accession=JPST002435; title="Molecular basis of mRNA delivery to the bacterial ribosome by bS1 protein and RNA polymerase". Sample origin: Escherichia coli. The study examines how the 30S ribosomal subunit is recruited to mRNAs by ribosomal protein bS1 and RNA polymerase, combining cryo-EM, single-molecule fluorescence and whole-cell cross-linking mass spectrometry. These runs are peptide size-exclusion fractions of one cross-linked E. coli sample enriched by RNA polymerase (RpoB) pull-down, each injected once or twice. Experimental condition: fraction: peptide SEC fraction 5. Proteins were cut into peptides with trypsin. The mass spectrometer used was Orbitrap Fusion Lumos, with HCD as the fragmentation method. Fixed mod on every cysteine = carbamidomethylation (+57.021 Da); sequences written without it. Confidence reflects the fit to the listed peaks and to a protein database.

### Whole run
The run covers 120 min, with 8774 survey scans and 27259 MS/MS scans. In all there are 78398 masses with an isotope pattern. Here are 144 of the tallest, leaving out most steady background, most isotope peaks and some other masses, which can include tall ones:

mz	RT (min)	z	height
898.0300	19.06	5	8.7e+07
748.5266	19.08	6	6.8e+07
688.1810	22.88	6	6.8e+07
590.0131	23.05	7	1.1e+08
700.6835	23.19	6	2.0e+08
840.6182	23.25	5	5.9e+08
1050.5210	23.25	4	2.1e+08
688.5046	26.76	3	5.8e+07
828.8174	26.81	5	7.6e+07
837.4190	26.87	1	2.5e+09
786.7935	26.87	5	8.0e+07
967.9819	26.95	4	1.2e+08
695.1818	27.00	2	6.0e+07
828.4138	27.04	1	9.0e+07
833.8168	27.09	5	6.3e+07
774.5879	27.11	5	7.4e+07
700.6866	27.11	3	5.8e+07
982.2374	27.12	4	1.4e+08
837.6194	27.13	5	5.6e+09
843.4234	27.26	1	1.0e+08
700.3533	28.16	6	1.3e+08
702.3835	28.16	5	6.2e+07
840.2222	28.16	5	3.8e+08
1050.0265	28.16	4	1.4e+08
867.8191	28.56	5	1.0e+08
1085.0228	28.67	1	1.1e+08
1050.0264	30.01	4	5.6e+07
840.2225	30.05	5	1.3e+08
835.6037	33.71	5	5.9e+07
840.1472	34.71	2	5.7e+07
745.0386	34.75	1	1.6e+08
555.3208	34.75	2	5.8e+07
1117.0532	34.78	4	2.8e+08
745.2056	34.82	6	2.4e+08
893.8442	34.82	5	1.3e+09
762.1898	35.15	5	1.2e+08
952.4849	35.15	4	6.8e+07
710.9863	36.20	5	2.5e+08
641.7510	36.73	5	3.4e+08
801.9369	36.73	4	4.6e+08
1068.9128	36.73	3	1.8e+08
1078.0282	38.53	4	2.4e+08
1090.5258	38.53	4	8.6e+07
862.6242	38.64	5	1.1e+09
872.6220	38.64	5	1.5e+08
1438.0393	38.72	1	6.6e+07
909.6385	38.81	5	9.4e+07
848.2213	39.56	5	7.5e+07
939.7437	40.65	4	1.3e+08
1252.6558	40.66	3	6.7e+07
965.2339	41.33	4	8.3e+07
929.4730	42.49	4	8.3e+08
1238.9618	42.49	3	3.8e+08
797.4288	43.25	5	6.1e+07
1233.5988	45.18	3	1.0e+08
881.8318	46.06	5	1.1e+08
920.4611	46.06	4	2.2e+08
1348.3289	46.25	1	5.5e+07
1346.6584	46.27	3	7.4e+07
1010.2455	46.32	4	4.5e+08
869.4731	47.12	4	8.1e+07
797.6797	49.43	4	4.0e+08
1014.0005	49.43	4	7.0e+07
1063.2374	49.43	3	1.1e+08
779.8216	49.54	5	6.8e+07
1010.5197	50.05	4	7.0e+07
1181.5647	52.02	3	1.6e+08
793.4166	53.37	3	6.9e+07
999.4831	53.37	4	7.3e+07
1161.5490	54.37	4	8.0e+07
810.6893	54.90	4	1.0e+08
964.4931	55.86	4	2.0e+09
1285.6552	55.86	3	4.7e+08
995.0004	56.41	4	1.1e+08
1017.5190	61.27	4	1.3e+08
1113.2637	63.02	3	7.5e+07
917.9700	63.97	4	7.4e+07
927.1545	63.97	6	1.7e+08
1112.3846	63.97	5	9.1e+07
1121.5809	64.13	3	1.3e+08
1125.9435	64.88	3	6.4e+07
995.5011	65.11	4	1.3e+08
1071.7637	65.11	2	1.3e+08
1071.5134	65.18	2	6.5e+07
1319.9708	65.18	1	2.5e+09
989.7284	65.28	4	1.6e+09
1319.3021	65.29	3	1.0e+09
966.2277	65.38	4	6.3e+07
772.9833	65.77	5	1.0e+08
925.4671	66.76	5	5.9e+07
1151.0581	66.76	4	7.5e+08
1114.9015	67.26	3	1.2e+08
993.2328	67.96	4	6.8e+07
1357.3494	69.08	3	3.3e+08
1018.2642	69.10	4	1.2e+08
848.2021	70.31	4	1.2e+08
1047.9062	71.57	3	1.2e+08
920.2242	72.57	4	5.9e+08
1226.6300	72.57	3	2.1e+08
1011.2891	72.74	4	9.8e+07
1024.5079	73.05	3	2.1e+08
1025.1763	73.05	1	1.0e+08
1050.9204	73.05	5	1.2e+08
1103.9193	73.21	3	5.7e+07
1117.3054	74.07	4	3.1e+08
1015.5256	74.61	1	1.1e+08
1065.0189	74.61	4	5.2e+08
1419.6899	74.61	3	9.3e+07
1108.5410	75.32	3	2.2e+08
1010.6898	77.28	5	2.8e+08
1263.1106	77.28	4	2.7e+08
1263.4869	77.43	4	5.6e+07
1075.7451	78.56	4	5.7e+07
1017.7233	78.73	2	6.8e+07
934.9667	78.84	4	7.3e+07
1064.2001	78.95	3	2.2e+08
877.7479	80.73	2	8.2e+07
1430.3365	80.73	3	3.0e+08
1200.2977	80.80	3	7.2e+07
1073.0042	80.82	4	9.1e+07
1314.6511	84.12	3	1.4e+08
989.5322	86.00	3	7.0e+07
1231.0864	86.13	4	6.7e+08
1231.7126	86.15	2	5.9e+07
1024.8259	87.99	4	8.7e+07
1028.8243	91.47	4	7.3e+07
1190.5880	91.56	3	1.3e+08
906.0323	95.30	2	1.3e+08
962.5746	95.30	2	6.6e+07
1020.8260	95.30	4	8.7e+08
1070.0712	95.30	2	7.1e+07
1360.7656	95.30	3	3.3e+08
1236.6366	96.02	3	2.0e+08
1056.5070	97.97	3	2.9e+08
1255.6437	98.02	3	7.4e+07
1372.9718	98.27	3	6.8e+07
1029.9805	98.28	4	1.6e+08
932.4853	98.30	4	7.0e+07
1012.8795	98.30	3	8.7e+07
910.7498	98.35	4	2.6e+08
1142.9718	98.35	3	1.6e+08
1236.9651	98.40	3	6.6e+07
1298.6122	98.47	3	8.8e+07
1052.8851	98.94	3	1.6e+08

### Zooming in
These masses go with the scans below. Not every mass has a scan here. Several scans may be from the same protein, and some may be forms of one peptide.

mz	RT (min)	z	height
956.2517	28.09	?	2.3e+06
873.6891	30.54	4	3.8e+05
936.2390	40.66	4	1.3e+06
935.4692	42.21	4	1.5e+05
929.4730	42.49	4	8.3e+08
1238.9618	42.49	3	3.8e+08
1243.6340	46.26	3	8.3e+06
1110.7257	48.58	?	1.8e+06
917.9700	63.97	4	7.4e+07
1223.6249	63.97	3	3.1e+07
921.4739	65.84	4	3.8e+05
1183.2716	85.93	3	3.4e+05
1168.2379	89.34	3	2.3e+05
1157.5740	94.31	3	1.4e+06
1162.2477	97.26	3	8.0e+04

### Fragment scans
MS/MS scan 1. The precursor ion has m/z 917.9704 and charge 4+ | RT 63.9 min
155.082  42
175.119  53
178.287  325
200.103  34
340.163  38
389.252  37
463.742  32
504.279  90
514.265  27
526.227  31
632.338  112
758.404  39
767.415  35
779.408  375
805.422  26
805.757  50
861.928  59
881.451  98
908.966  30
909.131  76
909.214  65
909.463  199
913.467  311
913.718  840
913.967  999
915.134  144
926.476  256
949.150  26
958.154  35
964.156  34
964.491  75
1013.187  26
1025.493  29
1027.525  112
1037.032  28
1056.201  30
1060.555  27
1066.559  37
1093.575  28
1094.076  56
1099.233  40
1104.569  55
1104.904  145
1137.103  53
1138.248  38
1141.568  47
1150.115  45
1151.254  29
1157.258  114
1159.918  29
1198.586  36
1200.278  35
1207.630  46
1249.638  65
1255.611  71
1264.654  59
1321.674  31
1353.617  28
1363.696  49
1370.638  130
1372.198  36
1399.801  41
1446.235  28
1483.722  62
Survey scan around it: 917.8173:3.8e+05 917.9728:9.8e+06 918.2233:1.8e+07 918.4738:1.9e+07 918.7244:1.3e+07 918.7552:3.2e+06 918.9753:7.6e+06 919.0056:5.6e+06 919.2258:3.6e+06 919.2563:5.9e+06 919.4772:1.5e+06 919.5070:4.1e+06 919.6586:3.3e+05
Peak labels: y1 +R (175.119), y3 +TI (389.252), y4 +D (504.279), y5 +Q (632.338), y6 +F (779.408), y7 +F (926.476), y7^2 (463.742), y8 +T (1027.525), y8^2 (514.265), y9 +N (1141.568), y10 +G (1198.586), y11 +G (1255.611), y12 +D (1370.638), y13 +I (1483.722), y22^2 (1249.638), y30^3 (1104.569), y31^3 +T (1138.248), y32^3 +G (1157.258), b3 +AGA (200.103), b21^2 (1037.032), b22^2 +I (1093.575), b23^2 +I (1150.115), b24^2 +D (1207.630), b24^3 (805.422), b26^2 +GG (1264.654), b27^2 +N (1321.674), b27^3 (881.451), b28^2 +T (1372.198), b28^3 (915.134), b29^3 +F (964.156), b30^3 +F (1013.187), y12-NH3 (1353.617), b5-H2O (340.163), b7-H2O (526.227), b12-H2O (1025.493), b19-H2O^2 (913.967), b28-NH3^2 (1363.696), prec-H2O^4 (913.467), prec-NH3^4 (913.718), b24^3+i (805.757), b29^3+i (964.491), b22^2+i (1094.076), y30^3+i (1104.904)
Interpretation: AGAGTDAAIDSLKPYLDKGDIIIDGGNTFFQDTIR - 99%

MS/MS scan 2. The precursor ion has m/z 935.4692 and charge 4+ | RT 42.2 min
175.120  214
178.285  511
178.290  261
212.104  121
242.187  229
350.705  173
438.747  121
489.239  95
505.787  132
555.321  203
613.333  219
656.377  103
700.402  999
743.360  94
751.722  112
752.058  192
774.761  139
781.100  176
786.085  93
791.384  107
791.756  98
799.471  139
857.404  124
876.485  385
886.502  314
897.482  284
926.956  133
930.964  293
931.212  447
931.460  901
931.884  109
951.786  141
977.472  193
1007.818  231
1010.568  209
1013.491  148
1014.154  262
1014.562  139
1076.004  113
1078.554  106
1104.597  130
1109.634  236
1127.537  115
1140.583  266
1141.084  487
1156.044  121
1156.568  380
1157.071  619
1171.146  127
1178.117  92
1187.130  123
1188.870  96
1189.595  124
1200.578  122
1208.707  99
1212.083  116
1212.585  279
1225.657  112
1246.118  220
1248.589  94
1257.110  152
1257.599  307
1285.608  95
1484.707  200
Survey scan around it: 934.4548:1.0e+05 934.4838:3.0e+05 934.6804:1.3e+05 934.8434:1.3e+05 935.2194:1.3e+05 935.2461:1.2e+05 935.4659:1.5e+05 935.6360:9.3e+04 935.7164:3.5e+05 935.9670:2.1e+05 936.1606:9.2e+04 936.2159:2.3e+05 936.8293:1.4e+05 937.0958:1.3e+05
Peak labels: y1 +R (175.120), y6 (700.402), y6^2 (350.705), y7 +V (799.471), y8 +S (886.502), y9 +Q (1014.562), y11 +PN (1225.657), y11^2 (613.333), b10 (1127.537), b13 +KDN (1484.707), b14^2 +P (791.384), b21^2 (1200.578), b22^2 +N (1257.599), b25^3 +PNQ (951.786), b22-H2O^2 (1248.589), prec-H2O^4 (930.964), prec-NH3^4 (931.212), prec-NH3^4+i (931.460)
Interpretation: GVSFEIEHVEKDNPPQDLIDLNPNQSVPTLVDR with an aluminium ion in place of three protons (+23.958 Da); the site is not settled - 40%

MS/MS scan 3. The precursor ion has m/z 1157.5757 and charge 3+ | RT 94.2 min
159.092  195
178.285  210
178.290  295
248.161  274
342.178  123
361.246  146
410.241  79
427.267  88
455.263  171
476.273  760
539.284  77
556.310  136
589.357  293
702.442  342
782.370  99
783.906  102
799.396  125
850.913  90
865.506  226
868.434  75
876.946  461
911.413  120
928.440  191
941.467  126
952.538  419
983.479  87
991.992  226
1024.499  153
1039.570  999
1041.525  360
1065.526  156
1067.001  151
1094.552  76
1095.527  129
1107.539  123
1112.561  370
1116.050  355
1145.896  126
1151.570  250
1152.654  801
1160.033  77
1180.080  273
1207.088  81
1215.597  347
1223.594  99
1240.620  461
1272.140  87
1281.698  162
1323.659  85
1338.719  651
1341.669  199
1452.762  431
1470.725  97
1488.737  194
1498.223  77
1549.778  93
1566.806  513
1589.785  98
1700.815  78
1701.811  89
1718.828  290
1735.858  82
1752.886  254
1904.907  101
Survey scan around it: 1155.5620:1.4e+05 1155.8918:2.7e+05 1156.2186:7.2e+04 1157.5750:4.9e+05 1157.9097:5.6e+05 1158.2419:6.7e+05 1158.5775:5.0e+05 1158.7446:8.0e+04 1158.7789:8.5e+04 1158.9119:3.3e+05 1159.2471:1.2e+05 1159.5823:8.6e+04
Peak labels: y2 +TK (248.161), y3 +I (361.246), y4 +D (476.273), y5 +I (589.357), y6 +L (702.442), y7 +Y (865.506), y8 +S (952.538), y9 +S (1039.570), y10 +L (1152.654), y11 +E (1281.698), y12 +G (1338.719), y13 +N (1452.762), y14 +N (1566.806), y14^2 (783.906), y15 +W (1752.886), y15^2 (876.946), y16^2 +E (941.467), y17^2 +T (991.992), y18^2 +F (1065.526), y19^2 +T (1116.050), y20^2 +Q (1180.080), y21^2 +A (1215.597), y22^2 +L (1272.140), b4 (342.178), b5 +L (455.263), b6 +T (556.310), b8 +NE (799.396), b9 +E (928.440), b10 +L (1041.525), b11 +A (1112.561), b12 +Q (1240.620), b13 +T (1341.669), b14 +F (1488.737), b15 +T (1589.785), b16 +E (1718.828), b17 +W (1904.907), y14-NH3 (1549.778), y15-NH3 (1735.858), y15-NH3^2 (868.434), y17-NH3^2 (983.479), y19-NH3^2 (1107.539), y21-NH3^2 (1207.088), b6-NH3 (539.284), b8-NH3 (782.370), b9-NH3 (911.413), b10-NH3 (1024.499), b11-H2O (1094.552), b11-NH3 (1095.527), b12-NH3 (1223.594), b13-H2O (1323.659), b14-H2O (1470.725), b16-H2O (1700.815), b16-NH3 (1701.811), a5 (427.267), prec-H2O^3 (1151.570), W immonium (159.092)
Interpretation: GGLNLTNEELAQTFTEWNNGELSSYLIDITK - 99%

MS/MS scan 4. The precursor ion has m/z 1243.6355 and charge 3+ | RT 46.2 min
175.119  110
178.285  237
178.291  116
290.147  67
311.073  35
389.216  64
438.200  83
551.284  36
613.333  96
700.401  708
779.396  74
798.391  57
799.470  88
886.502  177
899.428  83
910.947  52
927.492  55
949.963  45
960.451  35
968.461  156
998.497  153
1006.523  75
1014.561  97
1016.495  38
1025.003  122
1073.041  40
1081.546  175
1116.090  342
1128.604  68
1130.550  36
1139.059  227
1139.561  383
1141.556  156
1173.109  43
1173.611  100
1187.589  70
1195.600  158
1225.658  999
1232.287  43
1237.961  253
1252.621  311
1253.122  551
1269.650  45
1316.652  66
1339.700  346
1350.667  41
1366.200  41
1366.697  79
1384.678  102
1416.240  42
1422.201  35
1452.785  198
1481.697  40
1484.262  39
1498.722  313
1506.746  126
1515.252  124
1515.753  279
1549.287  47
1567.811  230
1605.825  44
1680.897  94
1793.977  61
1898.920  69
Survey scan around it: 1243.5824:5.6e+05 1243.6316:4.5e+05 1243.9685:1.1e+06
Peak labels: y1 +R (175.119), y2 +D (290.147), y3 +V (389.216), y6 +PTL (700.401), y7 +V (799.470), y8 +S (886.502), y9 +Q (1014.561), y10 +N (1128.604), y11 +P (1225.658), y11^2 (613.333), y12 +N (1339.700), y13 +L (1452.785), y14 +D (1567.811), y15 +I (1680.897), y16 +L (1793.977), y20^2 (1116.090), y21^2 +N (1173.109), y24^2 +E(me)KD (1366.200), y26^2 +HV (1484.262), b8 (899.428), b9 +V (998.497), b10 +E(me) (1141.556), b11 +K (1269.650), b12 +D (1384.678), b13 +N (1498.722), b14^2 +P (798.391), b16^2 +PQ (910.947), b17^2 +D (968.461), b18^2 +L (1025.003), b19^2 +I (1081.546), b20^2 +D (1139.059), b21^2 +L (1195.600), b22^2 +N (1252.621), b25^2 +PNQ (1422.201), b27^2 +SV (1515.252), b13-NH3 (1481.697), b18-NH3^2 (1016.495), b19-NH3^2 (1073.041), b20-NH3^2 (1130.550), b27-NH3^2 (1506.746), prec-NH3^3 (1237.961), int(PPQD) (438.200), int(PPQDL) (551.284), b20^2+i (1139.561), y21^2+i (1173.611), b22^2+i (1253.122), y24^2+i (1366.697), b27^2+i (1515.753)
Interpretation: GVSFEIEHVE(me)KDNPPQDLIDLNPNQSVPTLVDR - 90%

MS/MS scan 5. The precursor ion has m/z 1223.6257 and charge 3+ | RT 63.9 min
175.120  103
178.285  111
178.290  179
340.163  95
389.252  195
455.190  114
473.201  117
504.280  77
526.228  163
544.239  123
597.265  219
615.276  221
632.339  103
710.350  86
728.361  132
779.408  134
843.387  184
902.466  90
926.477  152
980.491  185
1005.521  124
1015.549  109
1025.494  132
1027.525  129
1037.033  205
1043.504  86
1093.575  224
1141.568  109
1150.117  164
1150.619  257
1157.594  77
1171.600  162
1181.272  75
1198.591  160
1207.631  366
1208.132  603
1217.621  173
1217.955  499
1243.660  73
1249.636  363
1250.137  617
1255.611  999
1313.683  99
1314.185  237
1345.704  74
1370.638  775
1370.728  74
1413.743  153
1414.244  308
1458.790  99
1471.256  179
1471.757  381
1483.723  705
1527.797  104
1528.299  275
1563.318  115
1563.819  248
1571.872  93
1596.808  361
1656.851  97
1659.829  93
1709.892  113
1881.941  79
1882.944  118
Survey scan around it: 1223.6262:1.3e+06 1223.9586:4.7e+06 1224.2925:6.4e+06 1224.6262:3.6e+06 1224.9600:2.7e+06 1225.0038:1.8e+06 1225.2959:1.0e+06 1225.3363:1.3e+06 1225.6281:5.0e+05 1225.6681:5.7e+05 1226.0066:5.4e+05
Same neutral mass as scan 1, at another charge and at about the same time. Recurring here: scan 1's y7, y8, y9, y10, y11, y12, y13 and y22^2.
Peak labels: y1 +R (175.120), y3 +TI (389.252), y4 +D (504.280), y5 +Q (632.339), y6 +F (779.408), y7 +F (926.477), y8 +T (1027.525), y9 +N (1141.568), y10 +G (1198.591), y11 +G (1255.611), y12 +D (1370.638), y13 +I (1483.723), y14 +I (1596.808), y15 +I (1709.892), y17 +GD (1881.941), y18^2 +K (1005.521), y22^2 (1249.636), y23^2 +K (1313.683), y25^2 +SL (1413.743), y26^2 +D (1471.256), y27^2 +I (1527.797), y28^2 +A (1563.318), b6 (473.201), b7 +A (544.239), b8 +A (615.276), b9 +I (728.361), b10 +D (843.387), b12 +SL (1043.504), b13 +K (1171.600), b17 (1659.829), b20^2 +KGD (980.491), b21^2 +I (1037.033), b22^2 +I (1093.575), b23^2 +I (1150.117), b24^2 +D (1207.631), b5-H2O (340.163), b6-H2O (455.190), b7-H2O (526.228), b8-H2O (597.265), b9-H2O (710.350), b12-H2O (1025.494), prec-H2O^3 (1217.621), prec-NH3^3 (1217.955), b23^2+i (1150.619), b24^2+i (1208.132), y22^2+i (1250.137), y23^2+i (1314.185), y25^2+i (1414.244), y26^2+i (1471.757), y27^2+i (1528.299), y28^2+i (1563.819), y17+i (1882.944)
Interpretation: AGAGTDAAIDSLKPYLDKGDIIIDGGNTFFQDTIR - 99%

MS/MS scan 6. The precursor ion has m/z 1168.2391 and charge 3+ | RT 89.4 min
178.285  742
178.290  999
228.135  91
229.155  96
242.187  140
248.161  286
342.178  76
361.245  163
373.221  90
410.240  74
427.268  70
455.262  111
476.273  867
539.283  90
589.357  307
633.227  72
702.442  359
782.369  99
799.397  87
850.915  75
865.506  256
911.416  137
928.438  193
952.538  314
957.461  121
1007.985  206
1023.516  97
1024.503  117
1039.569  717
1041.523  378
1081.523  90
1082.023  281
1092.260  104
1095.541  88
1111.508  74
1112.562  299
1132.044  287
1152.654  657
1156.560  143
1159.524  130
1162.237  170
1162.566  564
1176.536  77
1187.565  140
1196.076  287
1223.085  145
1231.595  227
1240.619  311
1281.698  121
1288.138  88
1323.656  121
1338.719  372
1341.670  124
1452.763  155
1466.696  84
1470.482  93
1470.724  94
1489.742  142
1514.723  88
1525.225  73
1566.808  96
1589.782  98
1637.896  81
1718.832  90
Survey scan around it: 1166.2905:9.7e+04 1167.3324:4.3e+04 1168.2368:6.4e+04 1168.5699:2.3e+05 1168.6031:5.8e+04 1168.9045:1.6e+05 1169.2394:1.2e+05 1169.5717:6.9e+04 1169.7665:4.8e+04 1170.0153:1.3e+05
Relative to scan 3, this peptide measures about 31.99 Da heavier. The peaks in common include scan 3's y7, y8, y9, y10, y11, y12, y13 and y14. Moved by the same mass, divided by the ion's charge: scan 3's y16^2 to 957.461, y17^2 to 1007.985, y18^2 to 1081.523, y19^2 to 1132.044, y20^2 to 1196.076.
Peak labels: y2 +TK (248.161), y3 +I (361.245), y4 +D (476.273), y5 +I (589.357), y6 +L (702.442), y7 +Y (865.506), y8 +S (952.538), y9 +S (1039.569), y10 +L (1152.654), y11 +E (1281.698), y12 +G (1338.719), y13 +N (1452.763), y14 +N (1566.808), y16^2 +EW(diox) (957.461), y17^2 +T (1007.985), y18^2 +F (1081.523), y19^2 +T (1132.044), y20^2 +Q (1196.076), y21^2 +A (1231.595), y22^2 +L (1288.138), b3 +GGL (228.135), b4 +N (342.178), b5 +L (455.262), b8 +TNE (799.397), b9 +E (928.438), b10 +L (1041.523), b11 +A (1112.562), b12 +Q (1240.619), b13 +T (1341.670), b15 +FT (1589.782), b16 +E (1718.832), y20-NH3^2 (1187.565), y21-NH3^2 (1223.085), b6-NH3 (539.283), b8-NH3 (782.369), b9-NH3 (911.416), b10-H2O (1023.516), b10-NH3 (1024.503), b11-NH3 (1095.541), b13-H2O (1323.656), b14-H2O (1470.724), a5 (427.268), prec-H2O^3 (1162.237), prec-NH3^3 (1162.566)
Interpretation: GGLNLTNEELAQTFTEW(diox)NNGELSSYLIDITK - 90%

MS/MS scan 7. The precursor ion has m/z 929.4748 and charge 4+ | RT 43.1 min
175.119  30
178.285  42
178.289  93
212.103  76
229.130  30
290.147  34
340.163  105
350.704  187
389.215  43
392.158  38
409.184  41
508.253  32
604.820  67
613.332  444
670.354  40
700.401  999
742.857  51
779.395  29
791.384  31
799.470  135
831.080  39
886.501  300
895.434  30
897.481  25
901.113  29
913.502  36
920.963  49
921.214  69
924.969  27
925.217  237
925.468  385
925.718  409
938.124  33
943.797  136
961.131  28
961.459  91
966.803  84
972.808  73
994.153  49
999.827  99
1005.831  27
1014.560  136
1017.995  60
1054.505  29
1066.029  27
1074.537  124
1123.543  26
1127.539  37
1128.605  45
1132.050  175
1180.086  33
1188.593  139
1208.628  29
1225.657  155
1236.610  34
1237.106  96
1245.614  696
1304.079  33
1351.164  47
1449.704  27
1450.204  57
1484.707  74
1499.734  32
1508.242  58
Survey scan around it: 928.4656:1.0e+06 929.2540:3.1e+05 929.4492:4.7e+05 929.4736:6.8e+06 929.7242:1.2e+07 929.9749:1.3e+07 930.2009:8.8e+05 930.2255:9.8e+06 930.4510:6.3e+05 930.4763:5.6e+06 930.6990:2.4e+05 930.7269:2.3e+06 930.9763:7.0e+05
Relative to scan 4, this peptide measures about 14.01 Da lighter. Recurring here: that scan's y3, y6, y7, y8, y9, y10, y11 and y11^2. Shifted by that mass, divided by the ion's charge: that scan's b10 to 1127.539, b13 to 1484.707, b14^2 to 791.384, b17^2 to 961.459, b18^2 to 1017.995.
Peak labels: y1 +R (175.119), y2 +D (290.147), y3 +V (389.215), y6 +PTL (700.401), y6^2 (350.704), y7 +V (799.470), y8 +S (886.501), y9 +Q (1014.560), y10 +N (1128.605), y11 +P (1225.657), y11^2 (613.332), y12^2 +N (670.354), b10 (1127.539), b13 +KDN (1484.707), b13^2 (742.857), b14^2 +P (791.384), b17^2 +PQD (961.459), b18^2 +L (1017.995), b19^2 +I (1074.537), b20^2 +D (1132.050), b21^2 +L (1188.593), b22^2 +N (1245.614), b24^2 +PN (1351.164), b24^3 (901.113), b25^3 +Q (943.797), b26^3 +S (972.808), b27^2 +V (1508.242), b27^3 (1005.831), y11-NH3 (1208.628), y11-NH3^2 (604.820), b16-NH3^2 (895.434), b19-NH3^2 (1066.029), b20-NH3^2 (1123.543), b21-NH3^2 (1180.086), b22-H2O^2 (1236.610), b22-NH3^2 (1237.106), b26-H2O^2 (1449.704), b26-NH3^2 (1450.204), b27-NH3^2 (1499.734), prec-H2O^4 (924.969), prec-NH3^4 (925.217), int(NP) (212.103), int(PNQ) (340.163), prec-NH3^4+i (925.468), prec-NH3^4+2i (925.718)
Interpretation: GVSFEIEHVEKDNPPQDLIDLNPNQSVPTLVDR - 99%

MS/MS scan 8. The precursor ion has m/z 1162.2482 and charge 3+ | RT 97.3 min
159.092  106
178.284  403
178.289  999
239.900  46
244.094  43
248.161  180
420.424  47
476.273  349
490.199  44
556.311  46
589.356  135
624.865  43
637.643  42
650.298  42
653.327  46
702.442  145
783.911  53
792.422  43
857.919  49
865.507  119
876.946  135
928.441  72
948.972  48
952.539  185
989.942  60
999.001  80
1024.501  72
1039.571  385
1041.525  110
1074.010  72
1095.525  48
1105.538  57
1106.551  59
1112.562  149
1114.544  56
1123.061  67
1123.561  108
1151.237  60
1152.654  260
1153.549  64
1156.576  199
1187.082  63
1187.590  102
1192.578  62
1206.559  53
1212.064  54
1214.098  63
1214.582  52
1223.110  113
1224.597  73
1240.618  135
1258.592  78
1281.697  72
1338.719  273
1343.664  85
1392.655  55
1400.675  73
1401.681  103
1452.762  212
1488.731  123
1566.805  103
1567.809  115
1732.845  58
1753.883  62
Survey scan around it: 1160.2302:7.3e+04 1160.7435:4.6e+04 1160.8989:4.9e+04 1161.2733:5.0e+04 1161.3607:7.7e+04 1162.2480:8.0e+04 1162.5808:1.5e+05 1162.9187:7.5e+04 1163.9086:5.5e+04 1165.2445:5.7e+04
Compared with scan 3, this peptide measures about 14.02 Da heavier. The peaks in common include that scan's y9, y10, y11, y12, y13, y14, y14^2 and y15^2. Moved by the same mass, divided by the ion's charge: scan 3's b16 to 1732.845, y17^2 to 999.001, y19^2 to 1123.061, y20^2 to 1187.082.
Peak labels: y2 +TK (248.161), y4 +DI (476.273), y5 +I (589.356), y6 +L (702.442), y7 +Y (865.507), y8 +S (952.539), y9 +S (1039.571), y10 +L (1152.654), y11 +E (1281.697), y12 +G (1338.719), y13 +N (1452.762), y14 +N (1566.805), y14^2 (783.911), y15^2 +W (876.946), y17^2 +TE(me) (999.001), y19^2 +TF (1123.061), y20^2 +Q (1187.082), y23^2 +ELA (1343.664), b6 (556.311), b9 +NEE (928.441), b10 +L (1041.525), b11 +A (1112.562), b12 +Q (1240.618), b14 +TF (1488.731), b16 +TE(me) (1732.845), y19-NH3^2 (1114.544), y21-NH3^2 (1214.098), b7-NH3 (653.327), b10-NH3 (1024.501), b11-NH3 (1095.525), prec-NH3^3 (1156.576), int(NE) (244.094), W immonium (159.092), y19^2+i (1123.561), y20^2+i (1187.590), y14+i (1567.809)
Interpretation: GGLNLTNEELAQTFTE(me)WNNGELSSYLIDITK - 85%

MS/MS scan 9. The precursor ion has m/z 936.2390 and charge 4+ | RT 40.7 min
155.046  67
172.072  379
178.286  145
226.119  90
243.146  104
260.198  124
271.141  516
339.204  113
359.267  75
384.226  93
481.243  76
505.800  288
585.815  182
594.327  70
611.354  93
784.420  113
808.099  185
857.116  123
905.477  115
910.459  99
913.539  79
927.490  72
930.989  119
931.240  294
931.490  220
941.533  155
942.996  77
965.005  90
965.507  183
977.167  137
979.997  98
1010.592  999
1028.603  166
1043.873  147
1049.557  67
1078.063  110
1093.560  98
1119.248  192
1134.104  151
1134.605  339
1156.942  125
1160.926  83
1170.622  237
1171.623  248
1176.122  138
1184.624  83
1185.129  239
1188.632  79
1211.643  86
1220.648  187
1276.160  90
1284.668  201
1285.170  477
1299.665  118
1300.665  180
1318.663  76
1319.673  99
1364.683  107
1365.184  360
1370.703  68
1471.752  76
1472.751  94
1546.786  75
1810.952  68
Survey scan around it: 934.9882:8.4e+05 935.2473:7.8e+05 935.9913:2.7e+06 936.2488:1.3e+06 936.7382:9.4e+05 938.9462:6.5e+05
Peak labels: y2 +LK (260.198), y3 +V (359.267), y9 (1028.603), y10 +C (1188.632), b2 +GN (172.072), b3 +V (271.141), b4 +I (384.226), b6 +NL (611.354), b18^2 (965.005), b22^2 (1134.104), b23^2 +T (1184.624), y8-H2O (913.539), y9-H2O (1010.592), y9-H2O^2 (505.800), y10-H2O (1170.622), y10-H2O^2 (585.815), b2-NH3 (155.046), b5-NH3 (481.243), b6-NH3 (594.327), b13-NH3 (1319.673), b23-NH3^2 (1176.122), b24-NH3^2 (1211.643), a3 (243.146), int(PAG) (226.119), int(QLP) (339.204), b18^2+i (965.507), b22^2+i (1134.605), y10-H2O+i (1171.623)
Interpretation: GNVINLSLGFSHPVDHQLPAGITADCPTQTEIVLK - 40%

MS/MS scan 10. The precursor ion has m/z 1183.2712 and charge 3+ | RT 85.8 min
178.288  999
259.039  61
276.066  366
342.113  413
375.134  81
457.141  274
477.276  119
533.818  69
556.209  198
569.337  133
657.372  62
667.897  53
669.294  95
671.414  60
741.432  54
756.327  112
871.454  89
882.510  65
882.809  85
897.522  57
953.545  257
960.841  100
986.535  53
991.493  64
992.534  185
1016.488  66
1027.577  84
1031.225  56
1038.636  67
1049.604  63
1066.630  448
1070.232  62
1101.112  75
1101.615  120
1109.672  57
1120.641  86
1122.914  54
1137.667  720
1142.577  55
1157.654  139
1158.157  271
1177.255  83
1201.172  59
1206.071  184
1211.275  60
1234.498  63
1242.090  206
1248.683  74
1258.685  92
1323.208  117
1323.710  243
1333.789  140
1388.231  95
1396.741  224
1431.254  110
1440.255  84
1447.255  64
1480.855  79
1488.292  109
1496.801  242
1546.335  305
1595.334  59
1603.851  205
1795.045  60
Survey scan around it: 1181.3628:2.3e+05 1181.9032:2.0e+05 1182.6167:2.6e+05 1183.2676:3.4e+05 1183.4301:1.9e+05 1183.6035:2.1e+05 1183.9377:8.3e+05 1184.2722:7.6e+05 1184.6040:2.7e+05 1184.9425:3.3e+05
Peak labels: y2 +CY (342.113), y3 +D (457.141), y4 +V (556.209), y5 +L (669.294), y6 +S (756.327), y10 (1234.498), y20^2 (1206.071), b7 (882.510), b8 +A (953.545), b8^2 (477.276), b9 +I (1066.630), b9^2 (533.818), b10 +A (1137.667), b10^2 (569.337), b12 +PV (1333.789), b13 +F (1480.855), b16^2 +GQK (897.522), b18^2 +PY (1027.577), b19^2 +F (1101.112), b20^2 +L (1157.654), b21^2 +S (1201.172), b22^2 +D (1258.685), b23^2 +E (1323.208), b24^2 +F (1396.741), b25^2 +S (1440.255), b26^2 +L (1496.801), b27^2 +V (1546.335), b28^2 +D (1603.851), b9-NH3 (1049.604), b10-NH3 (1120.641), b24-NH3^2 (1388.231), b25-H2O^2 (1431.254), b26-NH3^2 (1488.292), b28-NH3^2 (1595.334), a9 (1038.636), a10 (1109.672), int(DC) (276.066), int(VDC) (375.134), int(PVFGQK) (657.372), b19^2+i (1101.615), b20^2+i (1158.157), b23^2+i (1323.710)
Interpretation: QLREELLAIAPVFGQKPYFLSDEFSLVDCY - 99%

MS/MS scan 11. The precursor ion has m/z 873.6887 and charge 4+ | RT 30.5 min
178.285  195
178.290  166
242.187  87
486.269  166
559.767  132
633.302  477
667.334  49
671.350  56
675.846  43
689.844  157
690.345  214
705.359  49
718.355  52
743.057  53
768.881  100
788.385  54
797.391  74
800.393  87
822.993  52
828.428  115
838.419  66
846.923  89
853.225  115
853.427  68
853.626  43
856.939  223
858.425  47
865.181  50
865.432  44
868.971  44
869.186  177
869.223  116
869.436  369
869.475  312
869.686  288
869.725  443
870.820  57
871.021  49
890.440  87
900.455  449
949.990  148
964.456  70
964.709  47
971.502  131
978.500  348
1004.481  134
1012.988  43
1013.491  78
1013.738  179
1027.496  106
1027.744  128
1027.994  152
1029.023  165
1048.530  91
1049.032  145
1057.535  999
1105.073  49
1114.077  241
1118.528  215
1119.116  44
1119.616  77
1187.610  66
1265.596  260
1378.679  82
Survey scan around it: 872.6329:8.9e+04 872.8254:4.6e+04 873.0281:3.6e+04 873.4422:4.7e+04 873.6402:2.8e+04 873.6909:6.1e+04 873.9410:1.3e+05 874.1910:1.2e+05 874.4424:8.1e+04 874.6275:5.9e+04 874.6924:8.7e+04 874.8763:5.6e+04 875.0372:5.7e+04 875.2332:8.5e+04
Peak labels: y5 (486.269), y10 (971.502), y17^2 (828.428), y18^2 +G (856.939), y19^2 +S (900.455), y20^2 +V (949.990), y21^2 +G (978.500), y22^2 +T (1029.023), y23^2 +G (1057.535), y23^3 (705.359), y24^2 +I (1114.077), y24^3 (743.057), y25^2 +F (1187.610), b6 (671.350), b7 +E (800.393), b9 +GF (1004.481), b10 +N (1118.528), b10^2 (559.767), b11 +F (1265.596), b11^2 (633.302), b12 +I (1378.679), b12^2 (689.844), b13^2 +G (718.355), b14^2 +T (768.881), b15^2 +G (797.391), b16^2 +V (846.923), b17^2 +S (890.440), y23-H2O^2 (1048.530), y24-H2O^2 (1105.073), b15-H2O^2 (788.385), b16-NH3^2 (838.419), prec-H2O^4 (869.186), prec-NH3^4 (869.436), int(LK) (242.187), b12^2+i (690.345), prec-NH3^4+i (869.686), y23-H2O^2+i (1049.032)
Interpretation: NRELSAEGFNFIGTGVSGGEEGALKGPSIMPGGQK - 90%

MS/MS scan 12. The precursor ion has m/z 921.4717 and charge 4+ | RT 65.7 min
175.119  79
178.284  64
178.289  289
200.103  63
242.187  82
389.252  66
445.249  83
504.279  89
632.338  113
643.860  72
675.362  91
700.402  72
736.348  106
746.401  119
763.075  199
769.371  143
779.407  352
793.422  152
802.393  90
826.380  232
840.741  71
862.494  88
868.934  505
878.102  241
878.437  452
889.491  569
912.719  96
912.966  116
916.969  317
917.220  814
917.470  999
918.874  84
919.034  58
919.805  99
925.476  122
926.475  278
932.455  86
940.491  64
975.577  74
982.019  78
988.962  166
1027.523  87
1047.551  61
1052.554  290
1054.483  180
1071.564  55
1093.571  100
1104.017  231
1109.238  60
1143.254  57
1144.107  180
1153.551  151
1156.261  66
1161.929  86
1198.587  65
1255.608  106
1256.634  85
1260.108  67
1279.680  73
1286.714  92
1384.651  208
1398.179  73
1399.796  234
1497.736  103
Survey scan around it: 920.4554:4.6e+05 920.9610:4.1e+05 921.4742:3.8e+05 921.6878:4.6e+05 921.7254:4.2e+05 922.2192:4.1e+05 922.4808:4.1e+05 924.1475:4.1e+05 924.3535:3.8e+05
Peak labels: nothing assigned
Interpretation: unidentified

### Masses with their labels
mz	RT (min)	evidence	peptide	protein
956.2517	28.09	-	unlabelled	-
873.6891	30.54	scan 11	NRELSAEGFNFIGTGVSGGEEGALKGPSIMPGGQK	gnd
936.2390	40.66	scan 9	GNVINLSLGFSHPVDHQLPAGITADCPTQTEIVLK (only a guess)	-
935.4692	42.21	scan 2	GVSFEIEHVEKDNPPQDLIDLNPNQSVPTLVDR, carrying an aluminium ion in place of three protons (+23.958 Da) at an undetermined site (only a guess)	sspA, if the peptide is right
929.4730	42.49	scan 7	GVSFEIEHVEKDNPPQDLIDLNPNQSVPTLVDR	sspA
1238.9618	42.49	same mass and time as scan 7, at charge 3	GVSFEIEHVEKDNPPQDLIDLNPNQSVPTLVDR	sspA
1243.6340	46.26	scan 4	GVSFEIEHVE(me)KDNPPQDLIDLNPNQSVPTLVDR	sspA
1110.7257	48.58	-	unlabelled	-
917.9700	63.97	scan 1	AGAGTDAAIDSLKPYLDKGDIIIDGGNTFFQDTIR	gnd
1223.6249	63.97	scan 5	AGAGTDAAIDSLKPYLDKGDIIIDGGNTFFQDTIR	gnd
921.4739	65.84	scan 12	unlabelled	-
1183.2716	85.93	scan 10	QLREELLAIAPVFGQKPYFLSDEFSLVDCY	sspA
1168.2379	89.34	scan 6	GGLNLTNEELAQTFTEW(diox)NNGELSSYLIDITK	gnd
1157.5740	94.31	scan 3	GGLNLTNEELAQTFTEWNNGELSSYLIDITK	gnd
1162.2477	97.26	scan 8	GGLNLTNEELAQTFTE(me)WNNGELSSYLIDITK	gnd

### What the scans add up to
- Scans 1, 3, 5, 6, 8 and 11: 3 peptides of 6-phosphogluconate dehydrogenase, decarboxylating (gnd, P00350). These scans cover residues 76-110, 112-146 and 206-236 of its 468 residues.
- Scans 4, 7 and 10: 2 peptides of Stringent starvation protein A (sspA, P0ACA5). These scans cover residues 33-65 and 131-160 of its 212 residues. Scan 2 may belong here too.